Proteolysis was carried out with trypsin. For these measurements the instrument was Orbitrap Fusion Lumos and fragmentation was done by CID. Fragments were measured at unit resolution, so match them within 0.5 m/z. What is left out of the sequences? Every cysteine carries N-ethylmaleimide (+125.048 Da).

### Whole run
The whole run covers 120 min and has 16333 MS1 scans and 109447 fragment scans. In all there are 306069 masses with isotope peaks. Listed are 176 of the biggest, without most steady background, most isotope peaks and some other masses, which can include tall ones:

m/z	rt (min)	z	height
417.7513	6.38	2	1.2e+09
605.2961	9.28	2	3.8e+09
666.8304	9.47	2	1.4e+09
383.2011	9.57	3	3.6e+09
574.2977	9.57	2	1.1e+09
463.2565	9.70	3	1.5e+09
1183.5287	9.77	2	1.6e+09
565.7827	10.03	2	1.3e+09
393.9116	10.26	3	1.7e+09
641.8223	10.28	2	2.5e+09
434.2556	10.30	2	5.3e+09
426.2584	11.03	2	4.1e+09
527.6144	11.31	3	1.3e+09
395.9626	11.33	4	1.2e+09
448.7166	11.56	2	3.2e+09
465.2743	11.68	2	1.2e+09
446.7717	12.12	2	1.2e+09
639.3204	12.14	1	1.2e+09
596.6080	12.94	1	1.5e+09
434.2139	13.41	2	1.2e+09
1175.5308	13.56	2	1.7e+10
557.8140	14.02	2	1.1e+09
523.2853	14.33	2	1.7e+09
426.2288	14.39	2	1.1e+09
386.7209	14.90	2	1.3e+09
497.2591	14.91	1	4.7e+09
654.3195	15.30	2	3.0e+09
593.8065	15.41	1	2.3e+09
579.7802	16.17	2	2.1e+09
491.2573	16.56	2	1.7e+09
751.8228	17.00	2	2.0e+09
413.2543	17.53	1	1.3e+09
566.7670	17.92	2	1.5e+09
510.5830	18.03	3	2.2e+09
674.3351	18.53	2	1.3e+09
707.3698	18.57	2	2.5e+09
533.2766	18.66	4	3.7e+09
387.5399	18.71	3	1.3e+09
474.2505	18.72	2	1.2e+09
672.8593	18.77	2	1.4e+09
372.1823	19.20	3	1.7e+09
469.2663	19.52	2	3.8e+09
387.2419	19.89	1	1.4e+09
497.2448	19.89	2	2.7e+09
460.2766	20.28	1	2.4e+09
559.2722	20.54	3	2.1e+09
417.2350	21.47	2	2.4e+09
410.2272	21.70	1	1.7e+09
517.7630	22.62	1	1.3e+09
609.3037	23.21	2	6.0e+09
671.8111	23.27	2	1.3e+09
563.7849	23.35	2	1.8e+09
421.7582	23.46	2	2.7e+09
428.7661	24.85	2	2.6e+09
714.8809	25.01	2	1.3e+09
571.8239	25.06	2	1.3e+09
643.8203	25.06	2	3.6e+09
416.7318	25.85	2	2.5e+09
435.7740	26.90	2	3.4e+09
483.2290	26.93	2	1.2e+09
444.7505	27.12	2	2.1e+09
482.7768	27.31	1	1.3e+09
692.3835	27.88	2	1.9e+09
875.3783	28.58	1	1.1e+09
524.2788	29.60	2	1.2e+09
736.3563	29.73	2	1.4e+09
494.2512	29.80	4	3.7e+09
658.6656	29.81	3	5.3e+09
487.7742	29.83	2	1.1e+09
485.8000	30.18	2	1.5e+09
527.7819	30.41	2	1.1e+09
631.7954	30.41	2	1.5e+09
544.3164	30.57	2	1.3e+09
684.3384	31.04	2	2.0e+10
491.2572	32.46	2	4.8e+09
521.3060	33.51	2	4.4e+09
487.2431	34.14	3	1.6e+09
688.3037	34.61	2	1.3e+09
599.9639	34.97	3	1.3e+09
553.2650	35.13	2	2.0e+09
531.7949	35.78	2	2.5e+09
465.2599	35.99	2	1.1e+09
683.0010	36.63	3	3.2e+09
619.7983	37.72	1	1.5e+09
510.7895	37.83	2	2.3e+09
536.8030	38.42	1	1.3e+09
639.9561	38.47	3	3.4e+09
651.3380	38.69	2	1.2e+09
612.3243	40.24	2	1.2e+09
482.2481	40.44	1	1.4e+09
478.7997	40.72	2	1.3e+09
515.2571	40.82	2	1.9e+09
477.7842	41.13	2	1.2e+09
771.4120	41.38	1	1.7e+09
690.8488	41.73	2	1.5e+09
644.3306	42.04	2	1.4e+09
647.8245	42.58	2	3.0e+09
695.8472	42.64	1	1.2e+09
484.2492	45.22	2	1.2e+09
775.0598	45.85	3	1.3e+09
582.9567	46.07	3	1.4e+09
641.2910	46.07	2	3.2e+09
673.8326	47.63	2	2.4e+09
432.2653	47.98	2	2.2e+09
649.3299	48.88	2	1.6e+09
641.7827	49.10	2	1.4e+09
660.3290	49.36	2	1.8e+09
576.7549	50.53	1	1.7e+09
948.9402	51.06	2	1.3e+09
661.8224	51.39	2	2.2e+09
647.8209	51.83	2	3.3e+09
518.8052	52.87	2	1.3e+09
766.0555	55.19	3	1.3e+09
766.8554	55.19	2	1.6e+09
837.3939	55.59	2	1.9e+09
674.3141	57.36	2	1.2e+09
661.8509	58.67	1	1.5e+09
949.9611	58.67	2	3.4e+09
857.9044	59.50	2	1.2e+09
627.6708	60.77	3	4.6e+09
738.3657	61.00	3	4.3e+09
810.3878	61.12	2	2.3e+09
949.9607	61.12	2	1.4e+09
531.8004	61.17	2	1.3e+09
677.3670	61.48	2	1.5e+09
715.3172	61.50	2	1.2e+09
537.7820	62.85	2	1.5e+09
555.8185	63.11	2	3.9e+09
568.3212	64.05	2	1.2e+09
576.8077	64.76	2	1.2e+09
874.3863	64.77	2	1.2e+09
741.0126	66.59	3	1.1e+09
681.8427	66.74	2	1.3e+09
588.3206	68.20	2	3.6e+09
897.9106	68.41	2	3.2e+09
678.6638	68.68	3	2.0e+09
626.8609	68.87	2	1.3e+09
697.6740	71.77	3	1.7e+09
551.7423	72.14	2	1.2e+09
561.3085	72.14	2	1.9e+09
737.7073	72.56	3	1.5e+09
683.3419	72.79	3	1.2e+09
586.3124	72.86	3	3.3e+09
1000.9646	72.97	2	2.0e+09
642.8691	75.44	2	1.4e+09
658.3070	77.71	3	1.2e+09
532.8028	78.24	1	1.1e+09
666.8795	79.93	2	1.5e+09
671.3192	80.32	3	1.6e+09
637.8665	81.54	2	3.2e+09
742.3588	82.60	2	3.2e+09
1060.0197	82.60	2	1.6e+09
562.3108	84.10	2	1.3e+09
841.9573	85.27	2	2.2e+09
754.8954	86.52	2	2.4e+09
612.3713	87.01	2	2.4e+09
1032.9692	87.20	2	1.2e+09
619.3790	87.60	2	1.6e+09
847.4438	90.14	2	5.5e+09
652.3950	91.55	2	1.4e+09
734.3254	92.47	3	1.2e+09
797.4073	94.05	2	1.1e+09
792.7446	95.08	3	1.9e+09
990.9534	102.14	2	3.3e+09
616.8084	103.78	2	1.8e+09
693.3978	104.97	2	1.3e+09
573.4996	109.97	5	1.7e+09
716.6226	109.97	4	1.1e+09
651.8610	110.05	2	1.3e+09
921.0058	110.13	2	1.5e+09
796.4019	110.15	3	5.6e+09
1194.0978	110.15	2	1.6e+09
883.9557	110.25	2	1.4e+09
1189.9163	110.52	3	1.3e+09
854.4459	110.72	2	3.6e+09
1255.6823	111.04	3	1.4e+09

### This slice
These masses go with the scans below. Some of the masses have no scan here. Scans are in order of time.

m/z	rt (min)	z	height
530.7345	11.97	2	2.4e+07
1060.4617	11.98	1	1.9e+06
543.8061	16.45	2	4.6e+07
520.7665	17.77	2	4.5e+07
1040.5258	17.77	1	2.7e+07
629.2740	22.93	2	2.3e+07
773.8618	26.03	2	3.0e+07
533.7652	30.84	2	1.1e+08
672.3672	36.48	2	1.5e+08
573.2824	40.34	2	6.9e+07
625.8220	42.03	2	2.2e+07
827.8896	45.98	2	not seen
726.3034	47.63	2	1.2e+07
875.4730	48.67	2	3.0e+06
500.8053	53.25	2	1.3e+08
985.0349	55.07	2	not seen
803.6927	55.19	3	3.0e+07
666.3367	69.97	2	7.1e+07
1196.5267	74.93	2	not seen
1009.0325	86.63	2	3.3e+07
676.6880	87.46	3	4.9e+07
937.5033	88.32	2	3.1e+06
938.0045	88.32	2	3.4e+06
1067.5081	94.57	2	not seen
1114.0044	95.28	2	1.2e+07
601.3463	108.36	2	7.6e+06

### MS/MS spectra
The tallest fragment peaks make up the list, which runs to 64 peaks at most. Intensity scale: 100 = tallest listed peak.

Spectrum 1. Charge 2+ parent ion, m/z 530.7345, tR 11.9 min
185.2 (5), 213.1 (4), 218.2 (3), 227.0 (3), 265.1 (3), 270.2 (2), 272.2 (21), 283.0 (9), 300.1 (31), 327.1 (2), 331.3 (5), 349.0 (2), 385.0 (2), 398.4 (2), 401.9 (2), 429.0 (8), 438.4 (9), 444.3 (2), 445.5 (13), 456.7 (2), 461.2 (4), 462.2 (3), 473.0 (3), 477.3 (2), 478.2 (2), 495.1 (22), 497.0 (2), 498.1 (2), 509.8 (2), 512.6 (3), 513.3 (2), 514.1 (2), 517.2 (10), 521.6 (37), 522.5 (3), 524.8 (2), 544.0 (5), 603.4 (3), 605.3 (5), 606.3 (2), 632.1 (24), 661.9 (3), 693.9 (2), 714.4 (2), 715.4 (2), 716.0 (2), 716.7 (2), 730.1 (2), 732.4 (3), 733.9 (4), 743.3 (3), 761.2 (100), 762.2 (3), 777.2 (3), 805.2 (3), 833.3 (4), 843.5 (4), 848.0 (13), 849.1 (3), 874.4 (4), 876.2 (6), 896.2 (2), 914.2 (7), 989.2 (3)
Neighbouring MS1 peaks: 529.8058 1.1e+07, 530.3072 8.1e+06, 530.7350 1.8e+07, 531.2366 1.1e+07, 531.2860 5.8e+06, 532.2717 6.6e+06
Marked peaks: y2 at 218.2, y3 at 331.3, y5 at 517.2, y6 at 632.1, y7 at 761.2, y8 at 989.2, y8++ at 495.1, b2 at 300.1, b3 at 429.0, b4 at 544.0, b6 at 730.1, b8 at 914.2, y7-H2O at 743.3, b2-NH3 at 283.0, b8-H2O at 896.2, a2 at 272.2, p-H2O++ at 521.6, y7 M+1 at 762.2
Call: ACEDGEIAK (secure, 99%)

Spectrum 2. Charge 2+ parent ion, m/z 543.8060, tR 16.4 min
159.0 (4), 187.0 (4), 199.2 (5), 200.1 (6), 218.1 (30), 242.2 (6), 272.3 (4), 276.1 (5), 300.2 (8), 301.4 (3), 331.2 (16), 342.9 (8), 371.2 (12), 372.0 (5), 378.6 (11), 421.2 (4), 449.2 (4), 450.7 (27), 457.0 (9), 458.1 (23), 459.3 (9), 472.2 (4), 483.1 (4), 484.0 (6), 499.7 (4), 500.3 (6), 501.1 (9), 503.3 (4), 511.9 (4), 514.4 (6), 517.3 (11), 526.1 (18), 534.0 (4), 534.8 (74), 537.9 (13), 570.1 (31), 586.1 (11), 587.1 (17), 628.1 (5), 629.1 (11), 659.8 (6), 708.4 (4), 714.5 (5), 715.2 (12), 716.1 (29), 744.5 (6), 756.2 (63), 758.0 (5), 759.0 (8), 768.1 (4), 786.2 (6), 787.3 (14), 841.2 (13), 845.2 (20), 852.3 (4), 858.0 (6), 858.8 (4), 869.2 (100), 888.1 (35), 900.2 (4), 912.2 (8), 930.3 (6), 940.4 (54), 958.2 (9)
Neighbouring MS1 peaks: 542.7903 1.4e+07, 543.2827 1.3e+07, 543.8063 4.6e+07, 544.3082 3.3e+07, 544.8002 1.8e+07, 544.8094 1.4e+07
Marked peaks: y2 at 218.1, y3 at 331.2, y4 at 517.3, y8 at 930.3, b3 at 342.9, b4 at 457.0, b5 at 570.1, b6 at 756.2, b6++ at 378.6, b7 at 869.2, b8 at 940.4, y2-H2O at 200.1, b7-NH3 at 852.3, p-H2O++ at 534.8, W immonium at 159.0
Call: RGENIWIAK (probable, 90%)

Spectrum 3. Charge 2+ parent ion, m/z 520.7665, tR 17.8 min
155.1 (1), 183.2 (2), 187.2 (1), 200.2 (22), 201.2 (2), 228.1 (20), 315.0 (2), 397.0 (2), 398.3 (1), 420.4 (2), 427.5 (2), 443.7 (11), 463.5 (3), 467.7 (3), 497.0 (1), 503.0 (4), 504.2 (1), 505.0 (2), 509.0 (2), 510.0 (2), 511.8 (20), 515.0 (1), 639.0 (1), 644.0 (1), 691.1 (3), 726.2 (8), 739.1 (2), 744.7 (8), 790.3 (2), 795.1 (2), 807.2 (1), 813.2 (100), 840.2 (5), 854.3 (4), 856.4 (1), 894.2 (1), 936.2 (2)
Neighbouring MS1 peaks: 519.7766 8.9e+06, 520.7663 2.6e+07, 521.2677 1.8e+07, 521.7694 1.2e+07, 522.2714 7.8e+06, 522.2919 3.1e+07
Marked peaks: y3 at 397.0, y6 at 726.2, y7 at 813.2, y8++ at 463.5, b2 at 228.1, b7 at 807.2, a2 at 200.2, p-H2O++ at 511.8
Call: NISSELYSK (secure, 99%)

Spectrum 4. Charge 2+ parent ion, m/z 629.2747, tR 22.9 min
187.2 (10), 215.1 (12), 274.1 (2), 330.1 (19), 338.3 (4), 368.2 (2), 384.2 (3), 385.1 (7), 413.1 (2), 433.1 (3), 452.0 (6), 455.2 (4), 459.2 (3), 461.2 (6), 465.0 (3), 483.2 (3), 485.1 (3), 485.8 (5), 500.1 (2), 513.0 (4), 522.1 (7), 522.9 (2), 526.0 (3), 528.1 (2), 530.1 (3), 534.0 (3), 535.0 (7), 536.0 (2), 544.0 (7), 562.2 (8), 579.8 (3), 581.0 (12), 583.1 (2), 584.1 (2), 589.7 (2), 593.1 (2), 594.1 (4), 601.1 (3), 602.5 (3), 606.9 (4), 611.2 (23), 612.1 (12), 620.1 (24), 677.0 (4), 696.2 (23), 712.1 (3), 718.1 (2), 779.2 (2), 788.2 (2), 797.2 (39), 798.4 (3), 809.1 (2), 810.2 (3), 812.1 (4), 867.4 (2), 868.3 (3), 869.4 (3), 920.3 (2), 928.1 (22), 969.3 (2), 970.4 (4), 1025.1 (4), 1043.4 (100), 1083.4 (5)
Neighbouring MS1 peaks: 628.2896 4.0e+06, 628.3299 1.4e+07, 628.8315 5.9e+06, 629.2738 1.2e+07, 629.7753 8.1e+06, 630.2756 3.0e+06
Marked peaks: y3 at 452.0, y4 at 581.0, y5 at 696.2, y6 at 797.2, y7 at 928.1, y8 at 1043.4, b2 at 215.1, b3 at 330.1, b4 at 461.2, b5 at 562.2, b6 at 677.0, b8 at 920.3, b9 at 1083.4, y6-H2O at 779.2, b7-H2O at 788.2, a2 at 187.2, a4 at 433.1, p-H2O++ at 620.1
Call: TLDMTDENYR (secure, 99%)

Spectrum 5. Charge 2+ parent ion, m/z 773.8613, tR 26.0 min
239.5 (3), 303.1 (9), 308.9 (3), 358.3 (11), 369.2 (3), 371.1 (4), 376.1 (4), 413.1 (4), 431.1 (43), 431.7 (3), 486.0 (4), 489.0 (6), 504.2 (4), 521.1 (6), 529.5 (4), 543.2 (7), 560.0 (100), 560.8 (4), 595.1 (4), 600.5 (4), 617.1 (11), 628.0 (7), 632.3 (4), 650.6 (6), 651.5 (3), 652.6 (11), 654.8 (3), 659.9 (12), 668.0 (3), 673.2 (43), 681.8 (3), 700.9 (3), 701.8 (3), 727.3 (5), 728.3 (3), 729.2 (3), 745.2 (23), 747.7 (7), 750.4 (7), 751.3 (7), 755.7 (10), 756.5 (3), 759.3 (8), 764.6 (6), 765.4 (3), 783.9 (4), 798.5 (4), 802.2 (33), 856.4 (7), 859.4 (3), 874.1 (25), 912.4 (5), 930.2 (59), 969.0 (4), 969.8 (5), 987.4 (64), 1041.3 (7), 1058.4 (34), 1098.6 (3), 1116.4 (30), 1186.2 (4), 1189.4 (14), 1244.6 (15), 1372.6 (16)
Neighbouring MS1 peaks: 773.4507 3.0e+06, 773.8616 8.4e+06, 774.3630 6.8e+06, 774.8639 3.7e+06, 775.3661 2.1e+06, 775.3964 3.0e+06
Marked peaks: y2 at 303.1, y3 at 431.1, y4 at 560.0, y5 at 673.2, y6 at 802.2, y7 at 930.2, y8 at 1058.4, y9 at 1189.4, y10++ at 659.9, b3 at 358.3, b4 at 489.0, b5 at 617.1, b6 at 745.2, b7 at 874.1, b8 at 987.4, b9 at 1116.4, b10 at 1244.6, b11 at 1372.6, y3-H2O at 413.1, y4-NH3 at 543.2, y7-H2O at 912.4, b6-H2O at 727.3, y4 M+1 at 560.8
Call: IDEMQQEIEQQR (secure, 99%)

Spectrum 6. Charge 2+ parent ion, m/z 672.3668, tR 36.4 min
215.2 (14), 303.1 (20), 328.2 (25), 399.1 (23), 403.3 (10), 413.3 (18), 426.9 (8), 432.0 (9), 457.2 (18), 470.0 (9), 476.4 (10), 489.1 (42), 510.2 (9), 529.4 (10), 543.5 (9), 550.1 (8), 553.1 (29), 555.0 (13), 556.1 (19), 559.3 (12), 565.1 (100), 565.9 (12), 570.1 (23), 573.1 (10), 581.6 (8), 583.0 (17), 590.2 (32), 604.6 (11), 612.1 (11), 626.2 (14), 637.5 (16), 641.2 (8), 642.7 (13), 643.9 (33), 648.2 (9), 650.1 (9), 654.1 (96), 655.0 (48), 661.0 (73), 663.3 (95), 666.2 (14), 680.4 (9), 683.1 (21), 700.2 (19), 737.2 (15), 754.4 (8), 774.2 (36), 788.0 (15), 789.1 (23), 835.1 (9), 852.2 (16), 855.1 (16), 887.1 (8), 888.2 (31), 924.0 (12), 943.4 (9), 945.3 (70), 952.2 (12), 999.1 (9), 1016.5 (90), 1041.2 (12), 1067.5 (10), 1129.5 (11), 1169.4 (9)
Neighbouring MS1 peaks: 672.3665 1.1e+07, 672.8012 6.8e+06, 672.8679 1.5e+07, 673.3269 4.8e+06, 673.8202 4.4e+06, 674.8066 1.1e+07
Marked peaks: y3 at 303.1, y4 at 432.0, y5 at 489.1, y6 at 590.2, y7 at 661.0, y8 at 774.2, y9 at 888.2, y10 at 945.3, y11 at 1016.5, y12 at 1129.5, y12++ at 565.1, b3 at 328.2, b4 at 399.1, b6 at 570.1, b7 at 683.1, b8 at 754.4, b11 at 1041.2, b13 at 1169.4, y6-NH3 at 573.1, b6-NH3 at 553.1, b7-NH3 at 666.2, b8-NH3 at 737.2, p-H2O++ at 663.3
Call: TLIAGNIATGEGAR (secure, 99%)

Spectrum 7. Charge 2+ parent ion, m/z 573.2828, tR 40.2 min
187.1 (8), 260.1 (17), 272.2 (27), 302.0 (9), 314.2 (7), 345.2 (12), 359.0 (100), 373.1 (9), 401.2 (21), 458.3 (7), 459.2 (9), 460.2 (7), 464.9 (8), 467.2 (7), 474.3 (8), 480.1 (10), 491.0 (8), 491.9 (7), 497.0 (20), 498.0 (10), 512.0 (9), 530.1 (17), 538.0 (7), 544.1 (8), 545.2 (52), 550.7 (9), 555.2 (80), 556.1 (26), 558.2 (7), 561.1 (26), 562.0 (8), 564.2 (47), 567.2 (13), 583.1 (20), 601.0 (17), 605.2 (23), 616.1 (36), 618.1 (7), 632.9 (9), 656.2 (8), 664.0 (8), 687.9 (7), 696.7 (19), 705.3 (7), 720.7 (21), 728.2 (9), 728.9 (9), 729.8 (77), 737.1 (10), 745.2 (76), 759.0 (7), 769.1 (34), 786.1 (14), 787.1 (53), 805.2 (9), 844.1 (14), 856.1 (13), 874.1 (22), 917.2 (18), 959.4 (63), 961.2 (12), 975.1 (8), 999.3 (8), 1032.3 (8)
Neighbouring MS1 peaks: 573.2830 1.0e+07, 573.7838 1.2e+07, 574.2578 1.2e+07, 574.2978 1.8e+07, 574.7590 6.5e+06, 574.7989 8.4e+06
Marked peaks: y2 at 272.2, y3 at 359.0, y4 at 545.2, y5 at 616.1, y6 at 745.2, y7 at 844.1, y8 at 959.4, y8++ at 480.1, b2 at 187.1, b3 at 302.0, b4 at 401.2, b5 at 530.1, b6 at 601.0, b7 at 787.1, b8 at 874.1, y6-NH3 at 728.2, b5-H2O at 512.0, b6-H2O at 583.1, b8-H2O at 856.1, a4 or y6++ at 373.1, p-H2O++ at 564.2
Call: SVDVEAWSPR (secure, 99%)

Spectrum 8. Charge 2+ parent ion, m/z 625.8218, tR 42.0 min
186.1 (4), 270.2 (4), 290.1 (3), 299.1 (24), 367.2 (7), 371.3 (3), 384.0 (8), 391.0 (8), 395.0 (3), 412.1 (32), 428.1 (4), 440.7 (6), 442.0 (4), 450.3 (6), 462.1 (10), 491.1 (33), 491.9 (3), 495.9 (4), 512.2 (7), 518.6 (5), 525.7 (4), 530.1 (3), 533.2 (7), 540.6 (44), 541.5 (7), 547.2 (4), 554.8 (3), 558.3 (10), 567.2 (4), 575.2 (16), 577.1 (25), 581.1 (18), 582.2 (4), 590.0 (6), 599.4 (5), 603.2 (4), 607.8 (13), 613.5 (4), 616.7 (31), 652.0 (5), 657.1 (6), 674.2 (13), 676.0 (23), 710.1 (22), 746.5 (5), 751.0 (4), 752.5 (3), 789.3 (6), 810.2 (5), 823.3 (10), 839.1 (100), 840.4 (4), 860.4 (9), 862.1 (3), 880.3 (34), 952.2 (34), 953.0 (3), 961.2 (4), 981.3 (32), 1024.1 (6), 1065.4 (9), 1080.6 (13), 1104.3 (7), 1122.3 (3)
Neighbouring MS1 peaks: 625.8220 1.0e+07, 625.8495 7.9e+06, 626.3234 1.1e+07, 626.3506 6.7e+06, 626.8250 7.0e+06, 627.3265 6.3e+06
Marked peaks: y2 at 290.1, y3 at 391.0, y4 at 462.1, y5 at 577.1, y6 at 676.0, y7 at 839.1, y8 at 952.2, y9 at 1065.4, y9++ at 533.2, b2 at 186.1, b3 at 299.1, b4 at 412.1, b5 at 575.2, b6 at 674.2, b7 at 789.3, b8 at 860.4, b9 at 961.2, y10-H2O++ at 581.1, b4-NH3 at 395.0, b5-NH3 at 558.3, b6-NH3 at 657.1, a4 at 384.0, a5 at 547.2, p-H2O++ at 616.7, y8 M+1 at 953.0
Call: ANLIYVDATDR (secure, 99%)

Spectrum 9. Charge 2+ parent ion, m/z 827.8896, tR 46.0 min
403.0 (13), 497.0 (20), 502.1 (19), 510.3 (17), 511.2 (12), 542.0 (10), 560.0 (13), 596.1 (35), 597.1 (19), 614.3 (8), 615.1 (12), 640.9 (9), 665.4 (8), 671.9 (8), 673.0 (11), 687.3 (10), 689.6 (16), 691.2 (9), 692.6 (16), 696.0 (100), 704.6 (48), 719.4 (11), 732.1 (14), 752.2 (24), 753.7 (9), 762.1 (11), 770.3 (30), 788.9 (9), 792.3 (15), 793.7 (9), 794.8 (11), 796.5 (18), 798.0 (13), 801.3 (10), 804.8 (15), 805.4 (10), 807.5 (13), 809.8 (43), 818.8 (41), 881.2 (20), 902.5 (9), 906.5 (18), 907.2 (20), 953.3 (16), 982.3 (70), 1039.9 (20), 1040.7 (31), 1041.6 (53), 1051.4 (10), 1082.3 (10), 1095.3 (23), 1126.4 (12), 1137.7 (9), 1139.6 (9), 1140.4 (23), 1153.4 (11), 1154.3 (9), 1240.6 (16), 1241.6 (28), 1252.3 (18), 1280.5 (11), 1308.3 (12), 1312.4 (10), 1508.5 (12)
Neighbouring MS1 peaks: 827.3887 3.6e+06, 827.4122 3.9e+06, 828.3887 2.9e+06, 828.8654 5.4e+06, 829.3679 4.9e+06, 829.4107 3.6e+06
Marked peaks: y2 at 403.0, y3 at 502.1, y4 at 615.1, y5 at 752.2, y6 at 881.2, y7 at 982.3, y8 at 1095.3, y10 at 1280.5, y11++ at 704.6, b5 at 560.0, b6 at 673.0, b10 at 1153.4, b11 at 1252.3, b5-H2O at 542.0, p-H2O++ at 818.8, b10 M+1 at 1154.3
Call: MDQGQITEHIVCR (secure, 98%)

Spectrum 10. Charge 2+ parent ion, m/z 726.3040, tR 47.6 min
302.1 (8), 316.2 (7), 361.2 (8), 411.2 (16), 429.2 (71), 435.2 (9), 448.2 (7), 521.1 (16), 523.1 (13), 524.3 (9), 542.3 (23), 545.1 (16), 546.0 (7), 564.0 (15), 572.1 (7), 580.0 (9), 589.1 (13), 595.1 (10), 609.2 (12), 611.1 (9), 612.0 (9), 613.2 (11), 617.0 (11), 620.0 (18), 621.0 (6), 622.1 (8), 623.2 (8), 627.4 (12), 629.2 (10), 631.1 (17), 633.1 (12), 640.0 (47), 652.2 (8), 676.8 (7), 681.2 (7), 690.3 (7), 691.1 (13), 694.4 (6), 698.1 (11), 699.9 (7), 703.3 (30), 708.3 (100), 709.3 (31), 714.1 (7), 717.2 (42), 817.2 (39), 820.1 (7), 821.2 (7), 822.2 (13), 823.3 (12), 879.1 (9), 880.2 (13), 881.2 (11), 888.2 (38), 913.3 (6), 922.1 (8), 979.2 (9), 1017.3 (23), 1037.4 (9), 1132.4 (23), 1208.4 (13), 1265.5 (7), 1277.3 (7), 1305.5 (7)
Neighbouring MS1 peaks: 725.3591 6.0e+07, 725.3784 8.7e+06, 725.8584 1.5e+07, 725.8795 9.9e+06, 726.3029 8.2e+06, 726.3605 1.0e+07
Marked peaks: y2 at 361.2, y3 at 589.1, y4 at 703.3, y5 at 817.2, y6 at 888.2, y7 at 1017.3, y8 at 1132.4, y9++ at 640.0, b4 at 435.2, b5 at 564.0, b10 at 1277.3, y3-NH3 at 572.1, b3-H2O at 302.1, p-H2O++ at 717.2
Call: ATFDEANNCWR (secure, 99%)

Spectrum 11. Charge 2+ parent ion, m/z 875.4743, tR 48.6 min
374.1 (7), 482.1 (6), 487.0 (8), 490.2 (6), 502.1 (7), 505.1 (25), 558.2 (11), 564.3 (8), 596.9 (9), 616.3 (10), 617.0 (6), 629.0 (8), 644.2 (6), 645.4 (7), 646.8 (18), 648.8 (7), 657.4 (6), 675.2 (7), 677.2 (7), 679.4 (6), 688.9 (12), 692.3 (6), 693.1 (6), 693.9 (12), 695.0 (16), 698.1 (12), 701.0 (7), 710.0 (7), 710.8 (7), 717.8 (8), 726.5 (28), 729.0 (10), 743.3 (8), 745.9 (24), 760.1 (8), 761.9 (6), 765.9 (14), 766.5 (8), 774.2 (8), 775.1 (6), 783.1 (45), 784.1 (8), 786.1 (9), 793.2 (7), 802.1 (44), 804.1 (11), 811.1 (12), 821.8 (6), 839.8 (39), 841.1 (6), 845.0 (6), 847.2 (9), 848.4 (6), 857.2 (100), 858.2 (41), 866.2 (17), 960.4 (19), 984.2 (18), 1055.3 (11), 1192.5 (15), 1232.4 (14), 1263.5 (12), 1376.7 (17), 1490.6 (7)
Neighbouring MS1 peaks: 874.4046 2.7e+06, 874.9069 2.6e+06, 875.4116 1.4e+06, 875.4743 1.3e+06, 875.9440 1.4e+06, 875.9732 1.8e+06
Marked peaks: y3 at 374.1, y4 at 487.0, y5 at 558.2, y6 at 695.0, y7 at 766.5, y9 at 960.4, y12 at 1232.4, y12++ at 617.0, y13++ at 698.1, y15++ at 783.1, y16++ at 839.8, b9 at 847.2, b10 at 984.2, b11 at 1055.3, b12 at 1192.5, b12++ at 596.9, b13 at 1263.5, b14 at 1376.7, b14++ at 688.9, b15 at 1490.6, b15++ at 745.9, b16++ at 802.1, y6-H2O at 677.2, y14-H2O++ at 717.8, b7-H2O at 644.2, a5 at 490.2, p-H2O++ at 866.2
Call: AIIGYGSQGHAHALNLK (secure, 99%)

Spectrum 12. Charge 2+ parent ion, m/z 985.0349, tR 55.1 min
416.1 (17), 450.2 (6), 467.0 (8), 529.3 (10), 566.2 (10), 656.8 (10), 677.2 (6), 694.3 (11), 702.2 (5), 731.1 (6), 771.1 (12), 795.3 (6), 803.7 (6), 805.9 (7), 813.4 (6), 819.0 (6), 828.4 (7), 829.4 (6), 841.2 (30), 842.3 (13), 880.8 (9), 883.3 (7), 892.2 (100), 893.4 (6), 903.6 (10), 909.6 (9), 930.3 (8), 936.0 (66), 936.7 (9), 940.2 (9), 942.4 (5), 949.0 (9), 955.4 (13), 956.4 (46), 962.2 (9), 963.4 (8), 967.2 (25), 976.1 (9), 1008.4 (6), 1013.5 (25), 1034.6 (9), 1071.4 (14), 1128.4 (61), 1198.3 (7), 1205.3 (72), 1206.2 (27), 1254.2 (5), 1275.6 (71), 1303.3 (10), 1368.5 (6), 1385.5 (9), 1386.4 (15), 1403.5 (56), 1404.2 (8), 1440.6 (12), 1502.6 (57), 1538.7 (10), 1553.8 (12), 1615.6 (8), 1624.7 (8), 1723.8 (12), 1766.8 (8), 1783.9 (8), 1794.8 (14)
Marked peaks: y4 at 416.1, y5 at 529.3, y7 at 771.1, y9 at 956.4, y10 at 1071.4, y11 at 1128.4, y12 at 1275.6, y13 at 1403.5, y13++ at 702.2, y14 at 1502.6, y15 at 1615.6, y17 at 1783.9, y17++ at 892.2, b5 at 467.0, b6 at 566.2, b7 at 694.3, b8 at 841.2, b10 at 1013.5, b12 at 1198.3, b13++ at 656.8, b14 at 1440.6, b15 at 1553.8, b16 at 1624.7, b17 at 1723.8, b18 at 1794.8, y13-H2O at 1385.5, y17-H2O++ at 883.3, b5-NH3 at 450.2, b7-NH3 at 677.2, a8 at 813.4, y17-NH3 or a18 at 1766.8, p-H2O++ at 976.1
Call: GKPAIVQFGDNANQIAVAR (secure, 99%)

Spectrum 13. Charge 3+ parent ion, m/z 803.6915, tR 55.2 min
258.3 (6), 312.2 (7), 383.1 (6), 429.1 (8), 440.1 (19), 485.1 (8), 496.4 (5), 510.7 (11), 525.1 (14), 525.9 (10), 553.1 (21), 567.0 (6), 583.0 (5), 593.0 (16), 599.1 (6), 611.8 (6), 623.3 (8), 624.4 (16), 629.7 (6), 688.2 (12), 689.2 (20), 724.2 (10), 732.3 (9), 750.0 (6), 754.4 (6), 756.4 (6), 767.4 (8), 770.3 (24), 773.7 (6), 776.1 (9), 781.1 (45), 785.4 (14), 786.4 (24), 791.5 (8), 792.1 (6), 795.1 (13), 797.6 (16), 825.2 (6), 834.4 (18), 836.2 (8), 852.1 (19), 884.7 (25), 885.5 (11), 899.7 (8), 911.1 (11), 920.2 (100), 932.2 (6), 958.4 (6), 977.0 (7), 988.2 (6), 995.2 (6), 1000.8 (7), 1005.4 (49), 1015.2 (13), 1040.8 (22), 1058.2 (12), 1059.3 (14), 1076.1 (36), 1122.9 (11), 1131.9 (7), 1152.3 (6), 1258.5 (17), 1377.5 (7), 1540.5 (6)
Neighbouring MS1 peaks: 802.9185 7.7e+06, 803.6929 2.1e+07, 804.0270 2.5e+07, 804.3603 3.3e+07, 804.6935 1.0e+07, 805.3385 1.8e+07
Marked peaks: y5 at 593.0, y6 at 724.2, y7 at 781.1, y8 at 852.1, y9 at 1015.2, y11++ at 629.7, y14++ at 836.2, y15++ at 884.7, y16++ at 920.2, y17++ at 977.0, y18++ at 1005.4, y19++ at 1040.8, y20++ at 1076.1, b5-NH3 at 440.1, b6-NH3 at 553.1, b7-H2O at 623.3, b10-H2O++ at 510.7, b12-H2O++ at 624.4, b13-NH3 at 1377.5, b14-NH3 at 1540.5, b14-H2O++ at 770.3, b16-H2O++ at 834.4, b17-H2O++ at 899.7, b19-H2O++ at 1000.8, b20-H2O++ at 1058.2, b21-H2O++ at 1122.9, b13-NH3++ or b13-H2O++ at 689.2, p-H2O+++ at 797.6
Call: QEAAGIAPHYINEYAGMSDDEK (secure, 99%)

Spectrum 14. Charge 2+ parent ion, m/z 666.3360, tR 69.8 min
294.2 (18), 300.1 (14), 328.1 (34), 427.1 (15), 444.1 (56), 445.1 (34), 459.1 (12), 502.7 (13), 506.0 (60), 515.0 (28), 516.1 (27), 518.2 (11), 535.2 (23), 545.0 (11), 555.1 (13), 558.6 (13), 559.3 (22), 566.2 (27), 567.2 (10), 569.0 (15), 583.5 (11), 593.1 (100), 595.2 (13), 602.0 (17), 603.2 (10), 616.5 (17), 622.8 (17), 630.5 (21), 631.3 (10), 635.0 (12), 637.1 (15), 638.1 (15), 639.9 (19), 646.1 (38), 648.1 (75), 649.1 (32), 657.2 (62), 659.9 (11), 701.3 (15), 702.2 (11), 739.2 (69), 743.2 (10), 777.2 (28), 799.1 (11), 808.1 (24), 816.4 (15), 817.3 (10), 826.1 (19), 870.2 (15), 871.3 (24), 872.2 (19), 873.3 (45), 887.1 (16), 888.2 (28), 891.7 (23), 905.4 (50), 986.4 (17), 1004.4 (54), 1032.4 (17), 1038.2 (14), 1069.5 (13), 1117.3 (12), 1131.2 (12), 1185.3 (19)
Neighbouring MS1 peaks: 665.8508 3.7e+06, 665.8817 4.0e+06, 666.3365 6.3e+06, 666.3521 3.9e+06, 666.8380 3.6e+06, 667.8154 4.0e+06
Marked peaks: y4 at 506.0, y5 at 593.1, y7 at 777.2, y8 at 905.4, y9 at 1004.4, y9++ at 502.7, b2 at 328.1, b3 at 427.1, b4 at 555.1, b6 at 739.2, b10 at 1185.3, y9-H2O at 986.4, p-H2O++ at 657.2
Call: VCVQLASPDFK (probable, 95%)

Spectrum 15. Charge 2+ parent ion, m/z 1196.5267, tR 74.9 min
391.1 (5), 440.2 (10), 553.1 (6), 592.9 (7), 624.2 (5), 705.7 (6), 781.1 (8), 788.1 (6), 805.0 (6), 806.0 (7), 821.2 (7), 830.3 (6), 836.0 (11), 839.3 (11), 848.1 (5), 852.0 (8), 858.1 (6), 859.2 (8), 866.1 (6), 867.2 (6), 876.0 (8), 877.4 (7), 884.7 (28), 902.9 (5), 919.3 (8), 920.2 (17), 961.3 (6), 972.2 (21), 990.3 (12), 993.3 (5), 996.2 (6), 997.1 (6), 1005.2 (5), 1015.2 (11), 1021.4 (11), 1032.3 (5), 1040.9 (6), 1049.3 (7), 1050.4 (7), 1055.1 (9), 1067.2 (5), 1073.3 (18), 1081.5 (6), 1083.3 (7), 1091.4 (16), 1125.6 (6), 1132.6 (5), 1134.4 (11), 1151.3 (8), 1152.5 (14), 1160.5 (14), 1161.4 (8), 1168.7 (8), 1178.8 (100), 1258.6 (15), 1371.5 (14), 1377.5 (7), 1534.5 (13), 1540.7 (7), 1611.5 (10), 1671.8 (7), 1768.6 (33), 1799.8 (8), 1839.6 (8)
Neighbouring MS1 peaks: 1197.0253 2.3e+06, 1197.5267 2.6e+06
Against scan 13, this peptide measures about 17.01 Da lighter. Shared peaks include scan 13's y5, y7, y8, y9, y14++, y15++, y16++ and y19++.
Marked peaks: y3 at 391.1, y5 at 592.9, y7 at 781.1, y8 at 852.0, y9 at 1015.2, y11 at 1258.6, y12 at 1371.5, y13 at 1534.5, y14 at 1671.8, y14++ at 836.0, y15 at 1768.6, y15++ at 884.7, y16 at 1839.6, y16++ at 920.2, y19++ at 1040.9, b5 at 440.2, b6 at 553.1, b7 at 624.2, b9 at 858.1, b10 at 1021.4, b11 at 1134.4, b13 at 1377.5, b14 at 1540.7, b15 at 1611.5, b17 at 1799.8, y15-H2O++ at 876.0, a9 at 830.3, a10 at 993.3
Call: (-17.03)-QEAAGIAPHYINEYAGMSDDEK (secure, 99%)

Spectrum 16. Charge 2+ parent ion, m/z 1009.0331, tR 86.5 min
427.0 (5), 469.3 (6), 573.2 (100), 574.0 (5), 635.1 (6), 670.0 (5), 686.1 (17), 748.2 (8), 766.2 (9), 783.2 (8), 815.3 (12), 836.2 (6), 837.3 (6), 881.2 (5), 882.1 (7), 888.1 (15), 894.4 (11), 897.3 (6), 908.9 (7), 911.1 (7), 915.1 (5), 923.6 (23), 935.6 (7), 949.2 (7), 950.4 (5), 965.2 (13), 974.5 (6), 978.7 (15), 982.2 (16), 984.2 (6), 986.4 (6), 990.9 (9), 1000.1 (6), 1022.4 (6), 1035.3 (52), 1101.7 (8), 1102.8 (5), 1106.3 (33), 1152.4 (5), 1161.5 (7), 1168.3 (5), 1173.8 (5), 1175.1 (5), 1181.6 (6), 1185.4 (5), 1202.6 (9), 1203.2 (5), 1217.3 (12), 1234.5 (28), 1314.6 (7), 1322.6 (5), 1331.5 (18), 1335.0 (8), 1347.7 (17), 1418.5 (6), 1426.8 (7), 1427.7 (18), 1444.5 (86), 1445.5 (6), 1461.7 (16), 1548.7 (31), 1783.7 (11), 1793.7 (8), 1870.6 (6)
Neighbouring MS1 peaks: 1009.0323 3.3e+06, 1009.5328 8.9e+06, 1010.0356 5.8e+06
Marked peaks: y5 at 573.2, y6 at 686.1, y7 at 815.3, y9 at 1035.3, y10 at 1106.3, y11 at 1234.5, y12 at 1347.7, y13 at 1461.7, y14 at 1548.7, b6 at 469.3, b8 at 670.0, b9 at 783.2, b11 at 982.2, b13 at 1202.6, b14 at 1331.5, b15 at 1444.5, b18 at 1783.7, b19 at 1870.6, y11-NH3 at 1217.3, b9-NH3 at 766.2, b10-NH3 at 894.4, b12-NH3 at 1022.4, b13-NH3 at 1185.4, b14-NH3 at 1314.6, b15-H2O at 1426.8, b15-NH3 at 1427.7, b11-NH3 or y19-NH3++ at 965.2, p-H2O++ at 1000.1, y5 M+1 at 574.0, b15 M+1 at 1445.5
Call: AVAGGISNIQAGYEIPELSK (secure, 99%)

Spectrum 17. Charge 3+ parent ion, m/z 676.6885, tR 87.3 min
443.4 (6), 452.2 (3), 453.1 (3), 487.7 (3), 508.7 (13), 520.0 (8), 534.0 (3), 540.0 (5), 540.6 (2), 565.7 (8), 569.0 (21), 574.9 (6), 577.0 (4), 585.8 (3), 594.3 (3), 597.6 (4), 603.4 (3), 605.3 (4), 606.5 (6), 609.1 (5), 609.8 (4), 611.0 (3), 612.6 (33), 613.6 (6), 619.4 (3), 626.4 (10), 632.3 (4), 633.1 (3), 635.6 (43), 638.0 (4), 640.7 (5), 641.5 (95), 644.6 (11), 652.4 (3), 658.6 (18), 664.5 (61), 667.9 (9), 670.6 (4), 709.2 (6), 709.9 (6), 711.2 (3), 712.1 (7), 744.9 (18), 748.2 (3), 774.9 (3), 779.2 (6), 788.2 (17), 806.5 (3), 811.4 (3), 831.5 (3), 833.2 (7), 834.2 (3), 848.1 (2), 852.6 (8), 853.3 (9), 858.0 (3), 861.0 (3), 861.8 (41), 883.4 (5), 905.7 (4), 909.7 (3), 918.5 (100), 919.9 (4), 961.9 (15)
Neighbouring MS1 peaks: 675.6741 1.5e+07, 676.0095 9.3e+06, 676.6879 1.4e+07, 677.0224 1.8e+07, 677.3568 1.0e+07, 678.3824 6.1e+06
Marked peaks: y8 at 811.4, b10++ at 508.7, b15++ at 744.9, b16++ at 788.2, b17++ at 861.8, b18++ at 918.5, b19++ at 961.9
Call: RPGGHLVSVLNSAEASFLSS (secure, 99%)

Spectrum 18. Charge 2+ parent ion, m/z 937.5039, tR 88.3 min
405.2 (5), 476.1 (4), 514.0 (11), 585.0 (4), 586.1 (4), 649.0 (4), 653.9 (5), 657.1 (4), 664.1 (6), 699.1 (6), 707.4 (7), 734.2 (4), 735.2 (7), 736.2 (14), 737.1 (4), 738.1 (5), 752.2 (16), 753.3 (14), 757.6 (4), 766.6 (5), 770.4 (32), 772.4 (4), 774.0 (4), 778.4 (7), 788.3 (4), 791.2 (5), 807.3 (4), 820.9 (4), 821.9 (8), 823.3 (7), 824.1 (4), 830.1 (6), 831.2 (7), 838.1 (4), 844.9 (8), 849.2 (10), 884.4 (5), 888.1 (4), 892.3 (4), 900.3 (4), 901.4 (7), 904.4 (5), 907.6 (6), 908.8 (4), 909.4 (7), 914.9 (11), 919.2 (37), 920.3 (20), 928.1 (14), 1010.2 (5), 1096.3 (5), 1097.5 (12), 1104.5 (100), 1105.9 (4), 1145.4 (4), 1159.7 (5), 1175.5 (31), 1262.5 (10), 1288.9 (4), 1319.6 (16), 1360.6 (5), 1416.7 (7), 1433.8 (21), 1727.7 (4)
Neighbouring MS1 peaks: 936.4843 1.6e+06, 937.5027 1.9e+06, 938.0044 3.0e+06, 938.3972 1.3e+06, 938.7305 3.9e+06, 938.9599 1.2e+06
Marked peaks: y5 at 405.2, y6 at 476.1, y8 at 736.2, y12 at 1104.5, y13 at 1175.5, y14 at 1262.5, y15 at 1319.6, y16 at 1433.8, y19++ at 888.1, b7 at 699.1, b8 at 770.4, b19 at 1727.7, y16-NH3 at 1416.7, b8-H2O at 752.2, y9 or b9-H2O at 849.2, p-H2O++ at 928.1, y8 M+1 at 737.1
Call: VLEVNGSAPSALFLAGGGSK (secure, 99%)

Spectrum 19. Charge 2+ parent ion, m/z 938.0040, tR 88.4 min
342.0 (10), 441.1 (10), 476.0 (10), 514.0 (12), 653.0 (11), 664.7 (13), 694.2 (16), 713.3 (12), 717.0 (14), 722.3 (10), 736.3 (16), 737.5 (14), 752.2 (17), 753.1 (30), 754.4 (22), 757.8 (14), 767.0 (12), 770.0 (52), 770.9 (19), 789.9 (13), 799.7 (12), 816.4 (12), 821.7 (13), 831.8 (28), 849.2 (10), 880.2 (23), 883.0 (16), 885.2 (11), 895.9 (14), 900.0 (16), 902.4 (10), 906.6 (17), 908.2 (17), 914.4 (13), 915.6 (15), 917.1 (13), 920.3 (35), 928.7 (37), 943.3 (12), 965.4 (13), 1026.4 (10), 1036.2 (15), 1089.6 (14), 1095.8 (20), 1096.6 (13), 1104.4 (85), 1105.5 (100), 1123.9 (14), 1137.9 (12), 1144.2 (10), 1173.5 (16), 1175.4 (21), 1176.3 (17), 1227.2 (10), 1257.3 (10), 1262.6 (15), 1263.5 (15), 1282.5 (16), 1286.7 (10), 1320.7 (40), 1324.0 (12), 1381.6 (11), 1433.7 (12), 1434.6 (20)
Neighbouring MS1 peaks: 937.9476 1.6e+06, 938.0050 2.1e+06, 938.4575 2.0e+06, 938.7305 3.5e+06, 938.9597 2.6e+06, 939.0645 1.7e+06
Marked peaks: y6 at 476.0, y8 at 736.3, y10 at 920.3, y12 at 1104.4, y13 at 1175.4, y14 at 1262.6, y16 at 1433.7, y17++ at 767.0, b3 at 342.0, b4 at 441.1, b8 at 770.0, y10-H2O at 902.4, b8-H2O at 752.2, b8-NH3 at 753.1, b14-NH3 at 1381.6, y9 or b9-H2O at 849.2, p-H2O++ at 928.7, b8 M+1 at 770.9, y13 M+1 at 1176.3
Call: VLEVNGSAPSALFLAGGGSK picked at isotope +1 (favoured, 75%); or VLEVN(+0.98)GSAPSALFLAGGGSK (outside chance, 25%)
The 1 Da shift has two readings: isotope or deamidation.

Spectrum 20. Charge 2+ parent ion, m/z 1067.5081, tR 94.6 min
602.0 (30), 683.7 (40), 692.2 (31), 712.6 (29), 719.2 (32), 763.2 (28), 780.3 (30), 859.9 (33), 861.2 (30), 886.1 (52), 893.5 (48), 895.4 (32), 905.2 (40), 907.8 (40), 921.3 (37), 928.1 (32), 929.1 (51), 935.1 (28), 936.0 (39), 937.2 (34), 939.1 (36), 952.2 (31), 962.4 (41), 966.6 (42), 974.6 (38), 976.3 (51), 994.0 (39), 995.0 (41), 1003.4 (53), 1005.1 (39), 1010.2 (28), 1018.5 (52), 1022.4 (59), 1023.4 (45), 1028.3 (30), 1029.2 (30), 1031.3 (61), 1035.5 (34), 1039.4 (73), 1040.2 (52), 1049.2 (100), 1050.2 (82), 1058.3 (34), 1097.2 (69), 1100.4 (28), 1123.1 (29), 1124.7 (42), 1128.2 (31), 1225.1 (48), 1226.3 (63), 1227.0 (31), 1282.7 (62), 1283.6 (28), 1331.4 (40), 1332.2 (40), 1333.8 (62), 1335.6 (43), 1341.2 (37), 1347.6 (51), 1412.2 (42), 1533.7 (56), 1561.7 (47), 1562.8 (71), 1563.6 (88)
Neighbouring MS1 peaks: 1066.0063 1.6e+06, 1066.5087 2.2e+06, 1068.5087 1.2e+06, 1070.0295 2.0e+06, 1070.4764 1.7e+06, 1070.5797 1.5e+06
Marked peaks: none made
Call: unknown

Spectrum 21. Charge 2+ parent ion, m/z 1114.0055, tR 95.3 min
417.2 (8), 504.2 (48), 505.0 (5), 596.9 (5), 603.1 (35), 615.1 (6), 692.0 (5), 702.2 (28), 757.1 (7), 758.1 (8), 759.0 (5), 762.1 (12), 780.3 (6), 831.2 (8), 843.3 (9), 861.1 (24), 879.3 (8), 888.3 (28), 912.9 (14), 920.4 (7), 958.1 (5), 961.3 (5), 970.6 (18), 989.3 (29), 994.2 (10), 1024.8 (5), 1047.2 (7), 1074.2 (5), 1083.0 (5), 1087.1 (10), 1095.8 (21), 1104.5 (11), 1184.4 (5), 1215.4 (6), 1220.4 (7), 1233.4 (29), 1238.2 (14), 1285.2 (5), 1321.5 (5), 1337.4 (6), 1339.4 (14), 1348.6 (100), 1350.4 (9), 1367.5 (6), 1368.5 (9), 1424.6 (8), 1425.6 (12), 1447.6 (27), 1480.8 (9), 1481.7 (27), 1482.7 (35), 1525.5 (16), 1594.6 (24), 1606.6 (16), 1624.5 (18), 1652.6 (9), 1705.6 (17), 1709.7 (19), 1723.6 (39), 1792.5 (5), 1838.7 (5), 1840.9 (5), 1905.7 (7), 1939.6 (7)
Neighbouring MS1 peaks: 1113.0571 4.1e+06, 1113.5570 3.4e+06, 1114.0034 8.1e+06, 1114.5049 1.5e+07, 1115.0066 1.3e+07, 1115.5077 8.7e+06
Marked peaks: y3 at 417.2, y4 at 504.2, y5 at 603.1, y6 at 702.2, y8 at 888.3, y9 at 989.3, y10 at 1104.5, y11 at 1233.4, y12 at 1348.6, y13 at 1447.6, y14 at 1594.6, y15 at 1709.7, y16 at 1838.7, y17 at 1939.6, y17++ at 970.6, b6 at 780.3, b7 at 879.3, b8 at 994.2, b10 at 1238.2, b11 at 1339.4, b13 at 1525.5, b14 at 1624.5, b15 at 1723.6, y11-H2O at 1215.4, y17-H2O++ at 961.3, b5-H2O at 615.1, b6-H2O at 762.1, b7-H2O at 861.1, b10-H2O at 1220.4, b11-H2O at 1321.5, b14-H2O at 1606.6, b15-H2O at 1705.6, b16-H2O at 1792.5, b17-H2O at 1905.7, y4 M+1 at 505.0
Call: TWTEDFVDEDTGEVVSIER (secure, 99%)

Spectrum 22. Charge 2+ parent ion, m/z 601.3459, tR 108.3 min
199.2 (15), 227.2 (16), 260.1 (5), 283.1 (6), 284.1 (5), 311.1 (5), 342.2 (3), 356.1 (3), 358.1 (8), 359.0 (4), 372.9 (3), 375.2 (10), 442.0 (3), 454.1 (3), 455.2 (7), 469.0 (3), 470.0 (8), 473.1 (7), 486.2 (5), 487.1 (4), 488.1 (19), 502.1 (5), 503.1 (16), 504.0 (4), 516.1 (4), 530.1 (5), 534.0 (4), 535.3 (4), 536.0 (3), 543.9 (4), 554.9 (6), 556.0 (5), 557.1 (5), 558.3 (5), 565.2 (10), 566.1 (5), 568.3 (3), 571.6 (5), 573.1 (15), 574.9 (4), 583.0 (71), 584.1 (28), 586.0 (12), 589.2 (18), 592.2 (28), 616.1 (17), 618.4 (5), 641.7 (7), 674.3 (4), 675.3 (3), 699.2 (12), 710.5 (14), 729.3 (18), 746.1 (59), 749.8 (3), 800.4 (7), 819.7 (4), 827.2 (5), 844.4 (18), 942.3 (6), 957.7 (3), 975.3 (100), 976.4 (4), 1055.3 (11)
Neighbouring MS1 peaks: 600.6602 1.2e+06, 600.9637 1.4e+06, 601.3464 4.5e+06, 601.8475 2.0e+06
Marked peaks: y2 at 260.1, y3 at 375.2, y4 at 503.1, y5 at 616.1, y6 at 729.3, y7 at 844.4, y8 at 975.3, y8++ at 488.1, b2 at 227.2, b3 at 358.1, b4 at 473.1, b5 at 586.0, b6 at 699.2, b8 at 942.3, b9 at 1055.3, b4-H2O at 455.2, b5-H2O at 568.3, a2 at 199.2, p-H2O++ at 592.2, y4 M+1 at 504.0, y8 M+1 at 976.4
Call: IIMDILQDLK (secure, 99%)

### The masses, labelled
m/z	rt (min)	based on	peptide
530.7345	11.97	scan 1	ACEDGEIAK
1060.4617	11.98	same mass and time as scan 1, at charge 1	ACEDGEIAK
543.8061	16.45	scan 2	RGENIWIAK
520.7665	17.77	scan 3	NISSELYSK
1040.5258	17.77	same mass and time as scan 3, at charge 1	NISSELYSK
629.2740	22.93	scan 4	TLDMTDENYR
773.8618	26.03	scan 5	IDEMQQEIEQQR
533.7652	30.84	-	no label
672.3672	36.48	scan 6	TLIAGNIATGEGAR
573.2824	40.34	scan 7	SVDVEAWSPR
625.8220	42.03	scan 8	ANLIYVDATDR
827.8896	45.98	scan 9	MDQGQITEHIVCR
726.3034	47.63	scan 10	ATFDEANNCWR
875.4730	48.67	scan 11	AIIGYGSQGHAHALNLK
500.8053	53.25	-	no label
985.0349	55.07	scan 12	GKPAIVQFGDNANQIAVAR
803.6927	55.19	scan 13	QEAAGIAPHYINEYAGMSDDEK
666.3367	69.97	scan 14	VCVQLASPDFK
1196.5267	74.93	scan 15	(-17.03)-QEAAGIAPHYINEYAGMSDDEK
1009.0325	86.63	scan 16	AVAGGISNIQAGYEIPELSK
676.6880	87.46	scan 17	RPGGHLVSVLNSAEASFLSS
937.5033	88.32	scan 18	VLEVNGSAPSALFLAGGGSK
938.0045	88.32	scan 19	VLEVNGSAPSALFLAGGGSK picked at isotope +1 (uncertain)
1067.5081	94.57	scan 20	no label
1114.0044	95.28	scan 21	TWTEDFVDEDTGEVVSIER
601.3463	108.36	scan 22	IIMDILQDLK